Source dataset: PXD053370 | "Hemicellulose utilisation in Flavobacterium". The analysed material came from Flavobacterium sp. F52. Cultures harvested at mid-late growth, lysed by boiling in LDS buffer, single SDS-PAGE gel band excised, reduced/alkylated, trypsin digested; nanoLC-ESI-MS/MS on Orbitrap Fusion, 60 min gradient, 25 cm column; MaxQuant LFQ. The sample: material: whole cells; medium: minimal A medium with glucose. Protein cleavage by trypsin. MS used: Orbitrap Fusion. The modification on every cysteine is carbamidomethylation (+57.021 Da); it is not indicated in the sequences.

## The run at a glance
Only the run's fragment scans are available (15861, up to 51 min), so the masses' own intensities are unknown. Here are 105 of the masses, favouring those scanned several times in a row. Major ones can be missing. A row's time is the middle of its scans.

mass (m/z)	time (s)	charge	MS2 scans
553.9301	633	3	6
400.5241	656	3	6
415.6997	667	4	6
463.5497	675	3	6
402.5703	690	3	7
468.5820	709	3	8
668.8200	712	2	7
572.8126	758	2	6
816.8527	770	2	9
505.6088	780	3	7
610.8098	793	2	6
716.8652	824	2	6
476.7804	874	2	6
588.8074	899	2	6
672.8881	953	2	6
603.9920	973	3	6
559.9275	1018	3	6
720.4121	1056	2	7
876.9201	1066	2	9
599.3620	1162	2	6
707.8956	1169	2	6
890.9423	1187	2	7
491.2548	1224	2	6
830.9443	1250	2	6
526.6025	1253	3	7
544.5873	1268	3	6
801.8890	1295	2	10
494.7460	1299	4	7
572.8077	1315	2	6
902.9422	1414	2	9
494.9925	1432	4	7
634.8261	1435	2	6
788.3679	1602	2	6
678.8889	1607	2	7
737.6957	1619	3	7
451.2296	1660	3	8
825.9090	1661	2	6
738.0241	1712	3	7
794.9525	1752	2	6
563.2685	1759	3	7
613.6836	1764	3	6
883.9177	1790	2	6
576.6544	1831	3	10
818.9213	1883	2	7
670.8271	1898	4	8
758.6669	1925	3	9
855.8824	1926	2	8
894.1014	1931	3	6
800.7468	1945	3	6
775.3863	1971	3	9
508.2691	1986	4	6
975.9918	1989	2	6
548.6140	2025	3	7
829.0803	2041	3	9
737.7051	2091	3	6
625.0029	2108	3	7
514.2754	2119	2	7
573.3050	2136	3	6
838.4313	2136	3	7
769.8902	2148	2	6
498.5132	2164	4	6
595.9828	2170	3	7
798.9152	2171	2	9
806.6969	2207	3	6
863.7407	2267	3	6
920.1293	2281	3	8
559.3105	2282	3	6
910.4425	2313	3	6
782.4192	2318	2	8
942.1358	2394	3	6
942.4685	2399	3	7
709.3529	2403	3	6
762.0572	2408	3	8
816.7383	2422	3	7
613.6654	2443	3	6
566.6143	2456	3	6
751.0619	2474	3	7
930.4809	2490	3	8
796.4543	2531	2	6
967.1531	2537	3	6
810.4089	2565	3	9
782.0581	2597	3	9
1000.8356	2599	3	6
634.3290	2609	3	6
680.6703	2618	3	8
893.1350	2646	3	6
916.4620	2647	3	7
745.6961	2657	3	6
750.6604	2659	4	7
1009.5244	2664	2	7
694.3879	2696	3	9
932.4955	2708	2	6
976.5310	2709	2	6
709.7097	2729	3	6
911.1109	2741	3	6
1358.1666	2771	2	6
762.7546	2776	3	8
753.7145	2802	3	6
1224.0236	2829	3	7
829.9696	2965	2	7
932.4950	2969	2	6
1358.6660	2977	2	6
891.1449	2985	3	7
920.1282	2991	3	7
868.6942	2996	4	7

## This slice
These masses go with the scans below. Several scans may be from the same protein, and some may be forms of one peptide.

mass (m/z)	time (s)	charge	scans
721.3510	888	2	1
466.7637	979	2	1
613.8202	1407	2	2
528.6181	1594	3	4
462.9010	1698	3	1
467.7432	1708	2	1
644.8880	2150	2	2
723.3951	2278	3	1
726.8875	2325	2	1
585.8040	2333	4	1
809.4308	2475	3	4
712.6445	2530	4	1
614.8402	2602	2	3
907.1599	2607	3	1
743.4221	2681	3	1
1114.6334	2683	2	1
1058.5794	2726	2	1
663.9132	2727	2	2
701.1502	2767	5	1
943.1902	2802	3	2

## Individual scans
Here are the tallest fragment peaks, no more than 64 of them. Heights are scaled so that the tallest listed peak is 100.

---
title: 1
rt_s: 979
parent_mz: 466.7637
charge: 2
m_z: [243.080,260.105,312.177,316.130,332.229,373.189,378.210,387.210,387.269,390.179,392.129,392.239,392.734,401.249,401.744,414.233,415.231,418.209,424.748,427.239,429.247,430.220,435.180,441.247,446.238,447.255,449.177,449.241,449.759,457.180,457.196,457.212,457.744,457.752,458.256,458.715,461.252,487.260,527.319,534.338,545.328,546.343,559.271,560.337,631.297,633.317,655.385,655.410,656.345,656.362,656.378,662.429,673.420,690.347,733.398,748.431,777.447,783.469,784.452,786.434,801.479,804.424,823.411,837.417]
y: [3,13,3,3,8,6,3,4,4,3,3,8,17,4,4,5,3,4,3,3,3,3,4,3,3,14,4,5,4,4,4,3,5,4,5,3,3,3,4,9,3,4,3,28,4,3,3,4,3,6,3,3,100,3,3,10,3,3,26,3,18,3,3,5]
Peak identities: 673.420 y6, 560.337 y5, 784.452 y7-NH3, 801.479 y7, 392.734 y7-NH3++, 447.255 y4, 260.105 b2, 332.229 y3, 392.239 y7-H2O++, 373.189 b3, 414.233 internal LDGK, 458.256 parent-NH3++, 655.410 y6-H2O, 401.249 y7++, 243.080 b2-NH3, 783.469 y7-H2O, 429.247 y4-H2O
Peptide: MQLLDGKK
Conf.: almost certain, 98%

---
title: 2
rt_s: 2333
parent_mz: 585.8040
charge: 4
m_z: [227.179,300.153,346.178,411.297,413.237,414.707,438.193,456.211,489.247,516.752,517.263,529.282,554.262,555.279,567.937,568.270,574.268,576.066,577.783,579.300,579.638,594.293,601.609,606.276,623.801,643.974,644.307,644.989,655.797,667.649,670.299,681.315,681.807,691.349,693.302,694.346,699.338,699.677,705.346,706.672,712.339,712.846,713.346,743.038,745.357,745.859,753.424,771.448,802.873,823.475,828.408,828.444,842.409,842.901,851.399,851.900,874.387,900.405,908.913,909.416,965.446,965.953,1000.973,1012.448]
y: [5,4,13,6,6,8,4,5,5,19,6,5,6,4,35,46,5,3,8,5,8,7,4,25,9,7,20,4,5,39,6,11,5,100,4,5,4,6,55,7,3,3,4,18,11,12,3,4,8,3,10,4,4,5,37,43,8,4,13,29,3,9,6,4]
Peak identities: 691.349 y6, 705.346 y19+++, 568.270 y15+++ 13C, 851.900 y15++ 13C, 667.649 y18+++, 851.399 y15++, 567.937 y15+++, 606.276 y16+++, 516.752 y9++, 743.038 y20+++, 346.178 y6++, 908.913 y16++, 745.859 y13++ 13C, 745.357 y13++, 681.315 y12++, 828.408 y7, 623.801 y11++, 802.873 y14++, 414.707 y7++, 643.974 y17+++, 594.293 y5, 670.299 internal PDKDVD, 411.297 b4, 1000.973 y18++, 413.237 internal LAID, 574.268 y10++, 900.405 y16-NH3++, 300.153 internal AID, 555.279 internal PDKDV, 965.446 y17++
Peptide: ILLAIDPDKDVDGFHPTNFGR
Conf.: almost certain, 99%

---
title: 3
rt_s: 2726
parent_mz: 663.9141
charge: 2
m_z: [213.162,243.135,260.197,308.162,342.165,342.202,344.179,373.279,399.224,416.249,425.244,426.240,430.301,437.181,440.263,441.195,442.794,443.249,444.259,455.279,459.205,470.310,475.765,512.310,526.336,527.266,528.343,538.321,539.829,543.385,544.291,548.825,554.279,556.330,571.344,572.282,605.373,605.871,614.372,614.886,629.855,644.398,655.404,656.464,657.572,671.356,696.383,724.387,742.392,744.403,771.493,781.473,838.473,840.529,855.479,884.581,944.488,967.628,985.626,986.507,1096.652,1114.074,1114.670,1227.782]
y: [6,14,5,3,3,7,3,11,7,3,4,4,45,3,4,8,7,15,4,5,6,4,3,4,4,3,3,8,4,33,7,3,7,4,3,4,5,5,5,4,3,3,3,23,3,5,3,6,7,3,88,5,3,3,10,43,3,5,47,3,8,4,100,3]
Peak identities: 1114.670 y10, 771.493 y7, 985.626 y9, 430.301 y4, 884.581 y8, 543.385 y5, 656.464 y6, 443.249 b4, 243.135 internal IE, 373.279 y3, 538.321 b5-H2O, 1096.652 y10-H2O, 342.202 b3, 399.224 internal DLLG, 442.794 y8++, 459.205 internal ETLD, 213.162 b2, 260.197 y2, 605.373 y11-H2O++, 605.871 y11-NH3++, 671.356 b6, 614.372 y11++, 967.628 y9-H2O, 425.244 b4-H2O, 556.330 b5, 344.179 internal IET, 655.404 parent-NH3++, 548.825 y10-H2O++
Peptide: VIETLDLLGLLK
Conf.: almost certain, 99%

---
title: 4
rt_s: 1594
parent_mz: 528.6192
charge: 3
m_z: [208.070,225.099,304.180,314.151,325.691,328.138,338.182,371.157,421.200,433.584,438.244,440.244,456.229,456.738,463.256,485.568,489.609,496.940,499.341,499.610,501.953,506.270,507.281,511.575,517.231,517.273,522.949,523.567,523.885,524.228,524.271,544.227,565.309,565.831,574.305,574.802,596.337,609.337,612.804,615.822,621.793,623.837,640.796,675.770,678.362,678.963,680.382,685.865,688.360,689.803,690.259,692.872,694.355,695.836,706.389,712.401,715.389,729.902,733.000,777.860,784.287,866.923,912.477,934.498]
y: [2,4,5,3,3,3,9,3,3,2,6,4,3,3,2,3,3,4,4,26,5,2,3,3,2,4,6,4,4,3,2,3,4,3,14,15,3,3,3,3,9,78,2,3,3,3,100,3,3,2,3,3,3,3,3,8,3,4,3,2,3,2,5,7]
Peak identities: 680.382 y12++, 623.837 y11++, 499.610 y13+++, 574.802 y10++ 13C, 574.305 y10++, 338.182 b3, 934.498 y8, 522.949 parent-NH3+++, 565.309 y10-H2O++, 225.099 b2, 706.389 y6, 596.337 b11++, 325.691 b6++, 506.270 y4
Peptide: SHIVGRPMSILMSR
Conf.: almost certain, 99%

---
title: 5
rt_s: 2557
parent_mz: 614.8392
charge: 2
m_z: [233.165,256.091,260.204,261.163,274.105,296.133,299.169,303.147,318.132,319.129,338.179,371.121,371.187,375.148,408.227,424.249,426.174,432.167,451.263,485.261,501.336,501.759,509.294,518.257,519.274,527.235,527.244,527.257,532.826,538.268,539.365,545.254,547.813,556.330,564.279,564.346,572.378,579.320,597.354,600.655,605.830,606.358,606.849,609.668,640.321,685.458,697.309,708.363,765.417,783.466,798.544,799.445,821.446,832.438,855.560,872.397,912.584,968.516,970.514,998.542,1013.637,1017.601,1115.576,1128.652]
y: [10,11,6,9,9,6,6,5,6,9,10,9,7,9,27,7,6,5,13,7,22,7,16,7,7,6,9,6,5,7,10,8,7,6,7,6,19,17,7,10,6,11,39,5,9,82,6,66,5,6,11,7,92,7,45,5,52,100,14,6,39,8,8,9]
Peak identities: 968.516 y7, 821.446 y6, 708.363 y5, 408.227 b3, 579.320 y4, 451.263 y3, 338.179 y2, 233.165 a2, 261.163 b2, 1115.576 y8, 371.187 internal IEQ, 518.257 internal FIEQ, 605.830 parent-H2O++
Peptide: LFFIEQLYR
Conf.: more likely than not, 70%
Runners-up: LFFIEQIYR (less likely, 30%)

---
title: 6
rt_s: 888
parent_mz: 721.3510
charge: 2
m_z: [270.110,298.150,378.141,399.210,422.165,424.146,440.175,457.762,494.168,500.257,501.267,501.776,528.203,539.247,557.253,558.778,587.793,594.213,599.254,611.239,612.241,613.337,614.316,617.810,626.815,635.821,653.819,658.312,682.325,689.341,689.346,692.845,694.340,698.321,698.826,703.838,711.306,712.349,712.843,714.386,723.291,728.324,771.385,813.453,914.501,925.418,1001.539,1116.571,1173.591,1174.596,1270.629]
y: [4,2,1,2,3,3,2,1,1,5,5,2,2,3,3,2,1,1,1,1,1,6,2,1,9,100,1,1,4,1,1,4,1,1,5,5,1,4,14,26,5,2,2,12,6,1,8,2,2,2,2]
Peak identities: 635.821 y12++, 714.386 y6, 712.843 parent-NH3++, 813.453 y7, 626.815 y12-H2O++, 1001.539 y9, 914.501 y8, 613.337 y5, 500.257 y4, 501.267 y9++, 712.349 parent-H2O++, 692.845 y13++, 270.110 internal PGD, 557.253 internal PGDSTV, 424.146 b5-NH3, 558.778 y10++, 1174.596 y11 13C, 1116.571 y10, 1173.591 y11, 528.203 b6, 1270.629 y12, 728.324 b8, 399.210 y3, 611.239 b7-H2O, 925.418 b10-NH3, 711.306 b8-NH3, 457.762 y8++
Peptide: GNPGDSTVTLTHSR
Conf.: almost certain, 99%

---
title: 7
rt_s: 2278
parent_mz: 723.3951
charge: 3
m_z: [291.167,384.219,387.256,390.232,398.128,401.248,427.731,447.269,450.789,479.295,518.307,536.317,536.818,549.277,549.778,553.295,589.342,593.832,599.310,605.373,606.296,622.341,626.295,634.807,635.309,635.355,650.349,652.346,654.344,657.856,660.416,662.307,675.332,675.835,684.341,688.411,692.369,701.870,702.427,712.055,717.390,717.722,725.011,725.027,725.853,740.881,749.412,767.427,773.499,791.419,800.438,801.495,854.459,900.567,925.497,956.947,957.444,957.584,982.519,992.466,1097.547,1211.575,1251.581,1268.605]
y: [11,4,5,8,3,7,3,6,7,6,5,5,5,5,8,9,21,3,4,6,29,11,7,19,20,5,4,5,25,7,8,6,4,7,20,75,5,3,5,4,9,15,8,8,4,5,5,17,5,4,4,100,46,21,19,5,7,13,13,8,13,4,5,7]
Peak identities: 801.495 b8, 688.411 b7, 854.459 y8, 606.296 y12++, 654.344 y6, 589.342 b6, 900.567 b9, 635.309 y13++ 13C, 684.341 y14++, 925.497 y9, 634.807 y13++, 767.427 y7, 717.722 parent-NH3+++, 982.519 y10, 957.584 b10, 1097.547 y11, 622.341 b13++, 291.167 y3, 553.295 y5, 717.390 parent-H2O+++, 390.232 y4, 660.416 a7, 675.835 y14-NH3++, 1268.605 y13, 450.789 b9++, 401.248 b8++, 626.295 y13-NH3++, 657.856 b14++, 447.269 b4, 479.295 b10++, 692.369 b15-H2O++, 1251.581 y13-NH3, 536.317 b11++, 536.818 b11++ 13C, 773.499 a8, 740.881 y15++, 549.277 y11++, 518.307 b5, 749.412 y7-H2O, 384.219 y7++, 1211.575 y12, 675.332 y14-H2O++, 593.832 b12++, 427.731 y8++
Peptide: VPHLAAVLVGNN[Deamidated]GASLTYVGSK
Conf.: almost certain, 99%

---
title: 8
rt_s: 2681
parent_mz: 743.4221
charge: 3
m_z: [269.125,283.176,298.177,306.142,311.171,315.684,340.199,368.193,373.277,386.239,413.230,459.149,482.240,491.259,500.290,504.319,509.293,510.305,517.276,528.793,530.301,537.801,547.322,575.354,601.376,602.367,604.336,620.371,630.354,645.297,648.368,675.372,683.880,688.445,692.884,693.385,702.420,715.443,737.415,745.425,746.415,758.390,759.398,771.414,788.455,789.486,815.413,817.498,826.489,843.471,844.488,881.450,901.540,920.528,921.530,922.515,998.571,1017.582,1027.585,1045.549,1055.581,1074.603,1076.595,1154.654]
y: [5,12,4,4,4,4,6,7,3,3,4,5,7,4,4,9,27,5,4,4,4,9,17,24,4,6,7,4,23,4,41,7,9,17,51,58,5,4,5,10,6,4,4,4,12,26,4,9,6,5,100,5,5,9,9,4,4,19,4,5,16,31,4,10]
Peak identities: 844.488 b8, 693.385 y14++ 13C, 692.884 y14++, 648.368 b6, 1074.603 y10, 509.293 y9++, 789.486 y7, 575.354 y5, 630.354 b6-H2O, 1017.582 y9, 547.322 b5, 688.445 y6, 1055.581 b11, 745.425 b7, 1154.654 b12, 504.319 y4, 921.530 y8 13C, 920.528 y8, 683.880 y14-H2O++, 537.801 y10++, 368.193 internal PGGVG, 826.489 b8-H2O, 737.415 parent-H2O+++, 298.177 internal TPV, 315.684 b6-H2O++, 620.371 a6, 311.171 internal VPGG, 306.142 internal ASF, 530.301 b5-NH3, 1027.585 a11, 500.290 y9-H2O++, 528.793 y10-H2O++, 998.571 b10, 373.277 y3, 386.239 y7-H2O++
Peptide: KASFITPVPGGVGPMTIAMLLK
Conf.: almost certain, 99%

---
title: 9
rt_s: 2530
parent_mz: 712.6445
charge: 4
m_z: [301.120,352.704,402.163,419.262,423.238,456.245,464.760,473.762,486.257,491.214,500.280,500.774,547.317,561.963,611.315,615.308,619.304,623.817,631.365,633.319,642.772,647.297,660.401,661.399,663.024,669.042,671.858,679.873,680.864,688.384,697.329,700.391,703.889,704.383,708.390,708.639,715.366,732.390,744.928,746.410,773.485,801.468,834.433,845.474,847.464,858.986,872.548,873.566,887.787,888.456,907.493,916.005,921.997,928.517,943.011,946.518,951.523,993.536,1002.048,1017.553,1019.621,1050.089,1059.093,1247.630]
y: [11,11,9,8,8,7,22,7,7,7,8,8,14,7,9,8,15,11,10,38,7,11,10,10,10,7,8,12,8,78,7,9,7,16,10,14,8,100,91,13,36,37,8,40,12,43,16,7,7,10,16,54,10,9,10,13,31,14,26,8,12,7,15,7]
Peak identities: 732.390 b6, 744.928 y13++, 688.384 y12++, 916.005 y16++, 858.986 y15++, 845.474 b7, 633.319 b5, 801.468 y14++, 773.485 y7, 951.523 y17++, 1002.048 y18++, 464.760 b8-H2O++, 907.493 y16-NH3++, 872.548 y8, 993.536 y18-NH3++, 547.317 y5, 708.639 parent-NH3++++ 13C, 946.518 b8, 1019.621 y9, 679.873 y12-NH3++, 623.817 b11++, 631.365 y11++, 943.011 y17-NH3++, 660.401 y6, 708.390 parent-NH3++++, 402.163 internal TAND, 928.517 b8-H2O, 419.262 y4, 500.280 b9-H2O++, 1017.553 b9, 500.774 b9-NH3++, 715.366 b6-NH3, 423.238 b7++, 615.308 b5-H2O, 1050.089 y19-NH3++, 473.762 b8++, 486.257 b4, 456.245 internal NDLI, 491.214 internal EDFV
Peptide: IKEDFVLTANDLINNQFVLLQSGKK
Conf.: almost certain, 99%

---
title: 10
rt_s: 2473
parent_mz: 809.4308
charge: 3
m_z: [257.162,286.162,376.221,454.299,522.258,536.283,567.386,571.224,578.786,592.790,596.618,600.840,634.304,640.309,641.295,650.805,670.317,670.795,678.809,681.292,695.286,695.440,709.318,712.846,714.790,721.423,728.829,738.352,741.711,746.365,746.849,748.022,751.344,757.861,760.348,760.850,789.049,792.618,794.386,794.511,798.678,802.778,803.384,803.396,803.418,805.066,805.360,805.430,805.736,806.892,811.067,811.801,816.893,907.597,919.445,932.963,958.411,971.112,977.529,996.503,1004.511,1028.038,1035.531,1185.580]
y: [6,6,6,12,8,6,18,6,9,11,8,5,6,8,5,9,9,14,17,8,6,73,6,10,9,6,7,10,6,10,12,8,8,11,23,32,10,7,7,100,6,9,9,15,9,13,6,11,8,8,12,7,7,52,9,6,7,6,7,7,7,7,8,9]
Peak identities: 794.511 y7, 695.440 y6, 907.597 y8, 760.850 b13++ 13C, 760.348 b13++, 567.386 y5, 678.809 b12++, 454.299 y4, 592.790 b10++, 670.317 b12-NH3++, 803.418 parent-H2O+++, 751.344 b13-H2O++, 1035.531 b18++, 816.893 b14++, 376.221 internal YIV, 641.295 b11-H2O++
Peptide: IKELNEDDNLDGYIVQLPLPK
Conf.: highly likely, 90%

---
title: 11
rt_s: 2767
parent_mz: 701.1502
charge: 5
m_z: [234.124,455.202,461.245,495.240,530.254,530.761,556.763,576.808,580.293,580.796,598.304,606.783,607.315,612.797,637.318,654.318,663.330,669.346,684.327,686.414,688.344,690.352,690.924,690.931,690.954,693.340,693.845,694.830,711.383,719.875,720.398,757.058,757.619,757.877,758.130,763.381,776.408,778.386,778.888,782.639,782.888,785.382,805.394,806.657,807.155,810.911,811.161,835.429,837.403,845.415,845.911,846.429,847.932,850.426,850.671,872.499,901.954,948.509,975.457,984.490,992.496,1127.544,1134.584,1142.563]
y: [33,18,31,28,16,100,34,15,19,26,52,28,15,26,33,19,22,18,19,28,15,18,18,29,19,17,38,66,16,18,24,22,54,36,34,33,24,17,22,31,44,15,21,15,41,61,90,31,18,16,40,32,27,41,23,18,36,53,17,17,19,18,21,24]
Peak identities: 530.761 y10++, 694.830 y13++, 598.304 y6, 850.426 b14++, 901.954 y17++, 637.318 y12++, 234.124 a2, 461.245 y5, 495.240 y9++, 580.796 y11++ 13C, 1142.563 y11-NH3, 580.293 y11++, 992.496 b17-NH3++, 845.415 y16++, 530.254 y15+++, 711.383 y7
Peptide: NFITPFDREDIHTLITSIDNVADYLHGAASR
Conf.: highly likely, 90%

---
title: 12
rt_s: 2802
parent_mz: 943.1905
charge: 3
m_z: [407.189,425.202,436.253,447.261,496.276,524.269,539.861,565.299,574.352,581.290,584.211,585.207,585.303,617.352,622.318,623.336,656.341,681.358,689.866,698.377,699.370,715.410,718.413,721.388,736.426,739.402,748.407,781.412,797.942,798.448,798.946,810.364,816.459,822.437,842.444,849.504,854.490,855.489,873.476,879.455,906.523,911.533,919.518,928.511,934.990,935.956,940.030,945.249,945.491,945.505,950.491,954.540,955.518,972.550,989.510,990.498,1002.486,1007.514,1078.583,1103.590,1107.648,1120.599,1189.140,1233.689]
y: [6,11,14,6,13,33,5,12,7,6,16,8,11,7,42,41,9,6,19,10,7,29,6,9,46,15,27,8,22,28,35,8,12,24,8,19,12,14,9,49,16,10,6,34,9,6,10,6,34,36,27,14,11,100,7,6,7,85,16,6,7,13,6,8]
Peak identities: 972.550 b10, 1007.514 y11, 879.455 y9, 622.318 y6, 623.336 internal PPTEVV, 928.511 y19++, 524.269 internal PPTEV, 715.410 b7, 798.448 b8-H2O, 950.491 y10, 822.437 y8, 436.253 y4, 954.540 b10-H2O, 1120.599 y12, 565.299 y5, 816.459 b8, 585.303 b6-NH3, 955.518 b10-NH3, 425.202 internal PPTE, 698.377 b7-NH3, 873.476 b9, 721.388 y7, 1233.689 y13, 617.352 y13++, 989.510 y11-H2O, 990.498 y11-NH3
Peptide: GLLFGNITGVPPTEVVILGAGTVGEFAAK
Conf.: almost certain, 99%

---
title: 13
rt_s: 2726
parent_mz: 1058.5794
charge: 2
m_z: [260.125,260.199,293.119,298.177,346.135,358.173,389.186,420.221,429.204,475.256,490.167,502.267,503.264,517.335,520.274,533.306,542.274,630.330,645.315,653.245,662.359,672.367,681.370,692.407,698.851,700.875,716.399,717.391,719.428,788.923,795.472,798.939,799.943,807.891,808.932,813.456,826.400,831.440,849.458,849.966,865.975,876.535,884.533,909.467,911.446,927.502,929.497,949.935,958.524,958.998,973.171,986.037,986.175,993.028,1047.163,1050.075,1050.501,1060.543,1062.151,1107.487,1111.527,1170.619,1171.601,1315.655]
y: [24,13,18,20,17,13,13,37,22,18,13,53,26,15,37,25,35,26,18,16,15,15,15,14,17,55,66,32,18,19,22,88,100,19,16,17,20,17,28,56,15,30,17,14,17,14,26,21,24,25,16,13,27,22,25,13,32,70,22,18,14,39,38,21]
Peak identities: 798.939 y16++, 716.399 b7, 849.966 y17++ 13C, 700.875 y14++, 502.267 b5-H2O, 520.274 b5, 849.458 y17++, 298.177 internal TPV, 813.456 b8, 909.467 b10-H2O, 927.502 b10, 260.199 y2, 1050.075 parent-NH3++
Peptide: ASFITPVPGGVGPMTIAM[Oxidation]LLK
Conf.: about even, 50%
Runners-up: ASFITPVPGGVGPM[Oxidation]TIAMLLK (about even, 40%)

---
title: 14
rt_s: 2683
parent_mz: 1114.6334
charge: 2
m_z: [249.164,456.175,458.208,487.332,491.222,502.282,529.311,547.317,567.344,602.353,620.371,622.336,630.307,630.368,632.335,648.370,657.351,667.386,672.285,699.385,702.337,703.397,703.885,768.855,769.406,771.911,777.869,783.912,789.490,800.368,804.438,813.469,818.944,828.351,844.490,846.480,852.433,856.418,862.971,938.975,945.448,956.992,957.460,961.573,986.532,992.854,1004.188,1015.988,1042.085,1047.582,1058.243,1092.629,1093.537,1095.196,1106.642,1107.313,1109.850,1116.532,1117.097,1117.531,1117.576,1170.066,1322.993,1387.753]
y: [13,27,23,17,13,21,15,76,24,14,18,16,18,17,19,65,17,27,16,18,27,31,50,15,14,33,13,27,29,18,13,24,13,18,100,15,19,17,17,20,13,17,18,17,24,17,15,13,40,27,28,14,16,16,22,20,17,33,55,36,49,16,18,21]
Same neutral mass as scan 8, at another charge and at about the same time. The peaks in common include scan 8's b5, b6, b8 and y7.
Peak identities: 844.490 b8, 547.317 b5, 648.370 b6, 789.490 y7, 620.371 a6, 862.971 b18++, 529.311 b5-H2O, 818.944 b17-NH3++
Peptide: KASFITPVPGGVGPMTIAMLLK
Conf.: about even, 60%
Runners-up: something else (about even, 40%)

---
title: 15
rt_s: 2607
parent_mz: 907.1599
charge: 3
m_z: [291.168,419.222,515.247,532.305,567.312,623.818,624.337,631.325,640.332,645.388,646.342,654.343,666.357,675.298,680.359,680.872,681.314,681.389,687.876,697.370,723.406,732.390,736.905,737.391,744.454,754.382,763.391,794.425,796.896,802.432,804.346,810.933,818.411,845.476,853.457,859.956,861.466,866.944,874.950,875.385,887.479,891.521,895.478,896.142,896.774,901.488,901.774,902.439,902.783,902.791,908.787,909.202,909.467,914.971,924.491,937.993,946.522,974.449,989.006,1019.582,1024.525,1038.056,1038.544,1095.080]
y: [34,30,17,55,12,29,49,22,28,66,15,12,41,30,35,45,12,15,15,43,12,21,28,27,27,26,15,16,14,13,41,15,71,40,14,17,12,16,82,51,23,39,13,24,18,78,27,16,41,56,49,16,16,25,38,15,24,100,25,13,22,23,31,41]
Against scan 9, this peptide measures about 128.09 Da lighter. Recurring here: scan 9's b6, b7, b8 and b11++. Shifted by that mass: scan 9's y4 to 291.168 (y3 here), y5 to 419.222 (y4 here), y6 to 532.305 (y5 here), y7 to 645.388 (y6 here), y8 to 744.454 (y7 here).
Peak identities: 901.488 parent-NH3+++, 645.388 y6, 532.305 y5, 624.337 y11++, 680.872 y12++, 845.476 b7, 891.521 y8, 680.359 b12++, 291.168 y3, 419.222 y4, 623.818 b11++, 736.905 b13++, 744.454 y7, 914.971 b16++, 946.522 b8, 887.479 y16++, 1038.056 b18++, 732.390 b6, 937.993 y17++, 1019.582 y9, 567.312 y10++
Peptide: IKEDFVLTANDLINNQFVLLQSGK
Conf.: almost certain, 99%

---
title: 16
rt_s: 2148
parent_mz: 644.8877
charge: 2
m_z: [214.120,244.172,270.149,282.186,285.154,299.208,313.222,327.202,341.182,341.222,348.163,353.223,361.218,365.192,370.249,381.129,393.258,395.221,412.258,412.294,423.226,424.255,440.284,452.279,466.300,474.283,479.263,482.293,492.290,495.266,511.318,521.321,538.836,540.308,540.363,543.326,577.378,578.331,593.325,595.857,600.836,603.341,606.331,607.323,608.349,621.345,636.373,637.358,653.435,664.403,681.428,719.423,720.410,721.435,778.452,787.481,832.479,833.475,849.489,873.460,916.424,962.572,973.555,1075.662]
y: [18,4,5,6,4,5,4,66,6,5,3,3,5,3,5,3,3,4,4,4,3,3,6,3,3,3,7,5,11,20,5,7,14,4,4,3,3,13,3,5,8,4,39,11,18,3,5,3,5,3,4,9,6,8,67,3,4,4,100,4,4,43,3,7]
Peak identities: 849.489 y8, 778.452 y7, 327.202 b3, 962.572 y9, 495.266 y4, 214.120 b2, 608.349 y5, 721.435 y6, 1075.662 y10, 440.284 b4, 341.182 y3-NH3, 636.373 parent-NH3++, 653.435 a7, 299.208 a3, 361.218 y6++, 511.318 b5, 681.428 b7, 365.192 internal LHN, 664.403 b7-NH3
Peptide: VNLIAGILHNPK
Conf.: almost certain, 99%

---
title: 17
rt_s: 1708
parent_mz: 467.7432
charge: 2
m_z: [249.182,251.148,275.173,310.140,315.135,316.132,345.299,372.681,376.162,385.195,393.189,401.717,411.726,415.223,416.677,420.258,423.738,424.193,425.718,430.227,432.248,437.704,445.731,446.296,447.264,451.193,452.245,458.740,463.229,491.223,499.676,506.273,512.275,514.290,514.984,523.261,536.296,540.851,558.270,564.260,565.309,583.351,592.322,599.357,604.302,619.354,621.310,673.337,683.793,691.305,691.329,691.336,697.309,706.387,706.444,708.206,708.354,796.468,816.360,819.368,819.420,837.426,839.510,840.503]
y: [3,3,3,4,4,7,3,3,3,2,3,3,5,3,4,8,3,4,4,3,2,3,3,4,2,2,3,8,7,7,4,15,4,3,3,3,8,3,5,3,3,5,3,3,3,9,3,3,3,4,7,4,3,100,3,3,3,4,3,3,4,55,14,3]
Peak identities: 706.387 y6, 837.426 y7, 506.273 y4, 619.354 y5, 458.740 parent-H2O++, 316.132 b3, 819.420 y7-H2O, 393.189 y3, 673.337 b6, 376.162 y3-NH3
Peptide: PMSILMSR
Conf.: almost certain, 99%

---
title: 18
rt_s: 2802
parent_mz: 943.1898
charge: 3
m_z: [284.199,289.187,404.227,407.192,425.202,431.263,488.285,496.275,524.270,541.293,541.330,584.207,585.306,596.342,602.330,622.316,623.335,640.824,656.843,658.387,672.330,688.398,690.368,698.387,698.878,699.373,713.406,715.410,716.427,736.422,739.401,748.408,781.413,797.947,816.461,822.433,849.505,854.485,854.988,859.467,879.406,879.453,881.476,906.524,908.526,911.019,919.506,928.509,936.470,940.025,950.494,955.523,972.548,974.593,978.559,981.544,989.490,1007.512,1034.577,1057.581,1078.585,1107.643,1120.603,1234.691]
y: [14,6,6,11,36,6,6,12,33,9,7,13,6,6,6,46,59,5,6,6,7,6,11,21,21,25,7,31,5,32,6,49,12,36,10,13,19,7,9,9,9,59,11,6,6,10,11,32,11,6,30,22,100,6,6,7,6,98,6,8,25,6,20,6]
The same precursor as scan 12 and at about the same time. Shared peaks include scan 12's b10, y6, y8, y9, y10, y11, y12 and y19++.
Peak identities: 972.548 b10, 1007.512 y11, 879.453 y9, 623.335 internal PPTEVV, 622.316 y6, 425.202 internal PPTE, 524.270 internal PPTEV, 928.509 y19++, 715.410 b7, 950.494 y10, 955.523 b10-NH3, 698.387 b7-NH3, 1120.603 y12, 284.199 b3, 822.433 y8, 919.506 y19-H2O++, 816.461 b8, 431.263 b4, 989.490 y11-H2O, 488.285 b5, 602.330 b6, 585.306 b6-NH3, 289.187 y3
Peptide: GLLFGNITGVPPTEVVILGAGTVGEFAAK
Conf.: almost certain, 99%

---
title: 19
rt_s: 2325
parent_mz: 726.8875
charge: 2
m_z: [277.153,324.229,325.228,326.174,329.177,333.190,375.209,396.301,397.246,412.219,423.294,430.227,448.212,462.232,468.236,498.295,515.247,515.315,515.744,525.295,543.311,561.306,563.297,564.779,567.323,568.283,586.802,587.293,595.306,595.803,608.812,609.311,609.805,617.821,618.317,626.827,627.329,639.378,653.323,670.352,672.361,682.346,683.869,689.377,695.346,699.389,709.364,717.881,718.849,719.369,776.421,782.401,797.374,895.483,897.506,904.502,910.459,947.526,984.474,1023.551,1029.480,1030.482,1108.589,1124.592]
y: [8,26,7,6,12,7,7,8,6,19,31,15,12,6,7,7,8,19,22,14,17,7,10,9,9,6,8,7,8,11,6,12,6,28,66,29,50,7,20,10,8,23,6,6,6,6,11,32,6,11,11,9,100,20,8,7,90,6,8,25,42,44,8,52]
Peak identities: 797.374 y6, 910.459 y7, 618.317 y10-NH3++, 1124.592 y9, 717.881 parent-H2O++, 626.827 y10++, 617.821 y10-H2O++, 1023.551 y8, 682.346 y5, 515.315 a5, 412.219 b4-H2O, 543.311 b5, 430.227 b4, 525.295 b5-H2O, 329.177 b3, 567.323 y4
Peptide: SLQTLIDDYTKR
Conf.: almost certain, 99%

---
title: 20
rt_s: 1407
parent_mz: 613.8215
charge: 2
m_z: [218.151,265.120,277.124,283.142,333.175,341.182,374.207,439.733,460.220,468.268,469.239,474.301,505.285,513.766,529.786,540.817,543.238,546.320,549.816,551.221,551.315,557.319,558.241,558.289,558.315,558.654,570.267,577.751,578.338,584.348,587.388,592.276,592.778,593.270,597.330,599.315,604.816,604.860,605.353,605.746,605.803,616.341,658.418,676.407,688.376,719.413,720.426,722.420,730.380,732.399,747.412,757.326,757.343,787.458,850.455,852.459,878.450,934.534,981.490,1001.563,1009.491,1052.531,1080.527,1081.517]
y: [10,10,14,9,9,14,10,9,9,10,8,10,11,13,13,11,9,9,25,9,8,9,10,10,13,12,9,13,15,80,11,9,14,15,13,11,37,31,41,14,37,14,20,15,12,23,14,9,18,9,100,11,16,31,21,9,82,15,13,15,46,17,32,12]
Peak identities: 747.412 b6, 878.450 b7, 584.348 b5, 1009.491 b8, 604.816 parent-H2O++, 1080.527 b9, 719.413 a6, 850.455 a7, 730.380 b6-NH3, 1052.531 y9-H2O, 981.490 a8, 374.207 b6++, 218.151 y2, 439.733 b7++
Peptide: RITVNYMMAK
Conf.: almost certain, 98%

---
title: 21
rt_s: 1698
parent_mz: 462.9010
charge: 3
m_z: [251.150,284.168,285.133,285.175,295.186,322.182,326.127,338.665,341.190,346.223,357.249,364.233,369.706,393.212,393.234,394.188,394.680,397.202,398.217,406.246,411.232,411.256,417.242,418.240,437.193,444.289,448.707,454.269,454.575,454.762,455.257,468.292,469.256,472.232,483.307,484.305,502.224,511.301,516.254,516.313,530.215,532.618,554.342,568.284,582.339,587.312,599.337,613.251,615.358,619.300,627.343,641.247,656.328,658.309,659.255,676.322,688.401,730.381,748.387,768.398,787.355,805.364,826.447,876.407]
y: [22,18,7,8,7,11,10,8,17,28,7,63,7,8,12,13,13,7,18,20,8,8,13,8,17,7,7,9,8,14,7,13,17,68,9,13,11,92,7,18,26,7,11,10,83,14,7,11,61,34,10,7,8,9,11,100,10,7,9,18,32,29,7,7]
Peak identities: 676.322 y6, 511.301 b4, 582.339 b5, 472.232 y4, 364.233 b3, 619.300 y5, 787.355 y7-H2O, 805.364 y7, 346.223 b3-H2O, 251.150 b2, 768.398 b7, 284.168 y2, 554.342 a5, 326.127 internal GMH, 483.307 a4, 338.665 y6++, 876.407 y8, 397.202 y3-H2O
Peptide: HIIFAEGFGMHK
Conf.: almost certain, 99%

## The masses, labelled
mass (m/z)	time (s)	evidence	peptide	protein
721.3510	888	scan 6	GNPGDSTVTLTHSR	folD
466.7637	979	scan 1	MQLLDGKK	folD
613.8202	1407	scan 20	RITVNYMMAK	tyrS
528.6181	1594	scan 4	SHIVGRPMSILMSR	folD
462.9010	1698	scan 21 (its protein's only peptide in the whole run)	HIIFAEGFGMHK	thiO (rests on one peptide)
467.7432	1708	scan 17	PMSILMSR	folD
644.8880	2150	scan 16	VNLIAGILHNPK	ybhF
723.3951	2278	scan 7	VPHLAAVLVGNN[Deamidated]GASLTYVGSK	folD
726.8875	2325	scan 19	SLQTLIDDYTKR	rlmH
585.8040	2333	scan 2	ILLAIDPDKDVDGFHPTNFGR	folD
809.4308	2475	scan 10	IKELNEDDNLDGYIVQLPLPK	folD
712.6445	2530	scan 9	IKEDFVLTANDLINNQFVLLQSGKK	tyrS
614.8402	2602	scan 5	LFFIEQLYR (I or L uncertain)	rlmH
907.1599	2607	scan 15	IKEDFVLTANDLINNQFVLLQSGK	tyrS
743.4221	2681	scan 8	KASFITPVPGGVGPMTIAMLLK	folD
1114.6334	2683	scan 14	KASFITPVPGGVGPMTIAMLLK (uncertain)	folD, if the peptide is right
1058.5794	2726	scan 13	ASFITPVPGGVGPMTIAM[Oxidation]LLK (site uncertain)	folD
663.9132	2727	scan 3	VIETLDLLGLLK	ybhF
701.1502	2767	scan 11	NFITPFDREDIHTLITSIDNVADYLHGAASR	-
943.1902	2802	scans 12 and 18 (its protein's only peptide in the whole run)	GLLFGNITGVPPTEVVILGAGTVGEFAAK	alanine dehydrogenase (A0ABY0LNL3) (rests on one peptide)

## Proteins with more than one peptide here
- Scans 1, 2, 4, 6, 7, 8, 10, 13 and 17: 9 peptides of Bifunctional protein FolD (folD, A0ABY0M461, Flavobacterium anhuiense). These scans cover residues 1-8, 31-52, 81-101, 108-128, 166-179, 181-194 and 260-281 of its 295 residues. Scan 14 may belong here too.
- Scans 3 and 16: 2 peptides of ABC transporter ATP-binding protein YbhF (ybhF, A0AAC9CZE5, Flavobacterium anhuiense). These scans cover residues 118-129 and 146-157 of its 250 residues.
- Scans 5 and 19: 2 peptides of Ribosomal RNA large subunit methyltransferase H (rlmH, A0A444VSA3, Flavobacterium anhuiense). These scans cover residues 15-26 and 136-144 of its 157 residues.
- Scans 9, 15 and 20: 3 peptides of Tyrosine--tRNA ligase (tyrS, A0ABY0M2Z2, Flavobacterium anhuiense). These scans cover residues 142-151 and 399-423 of its 431 residues.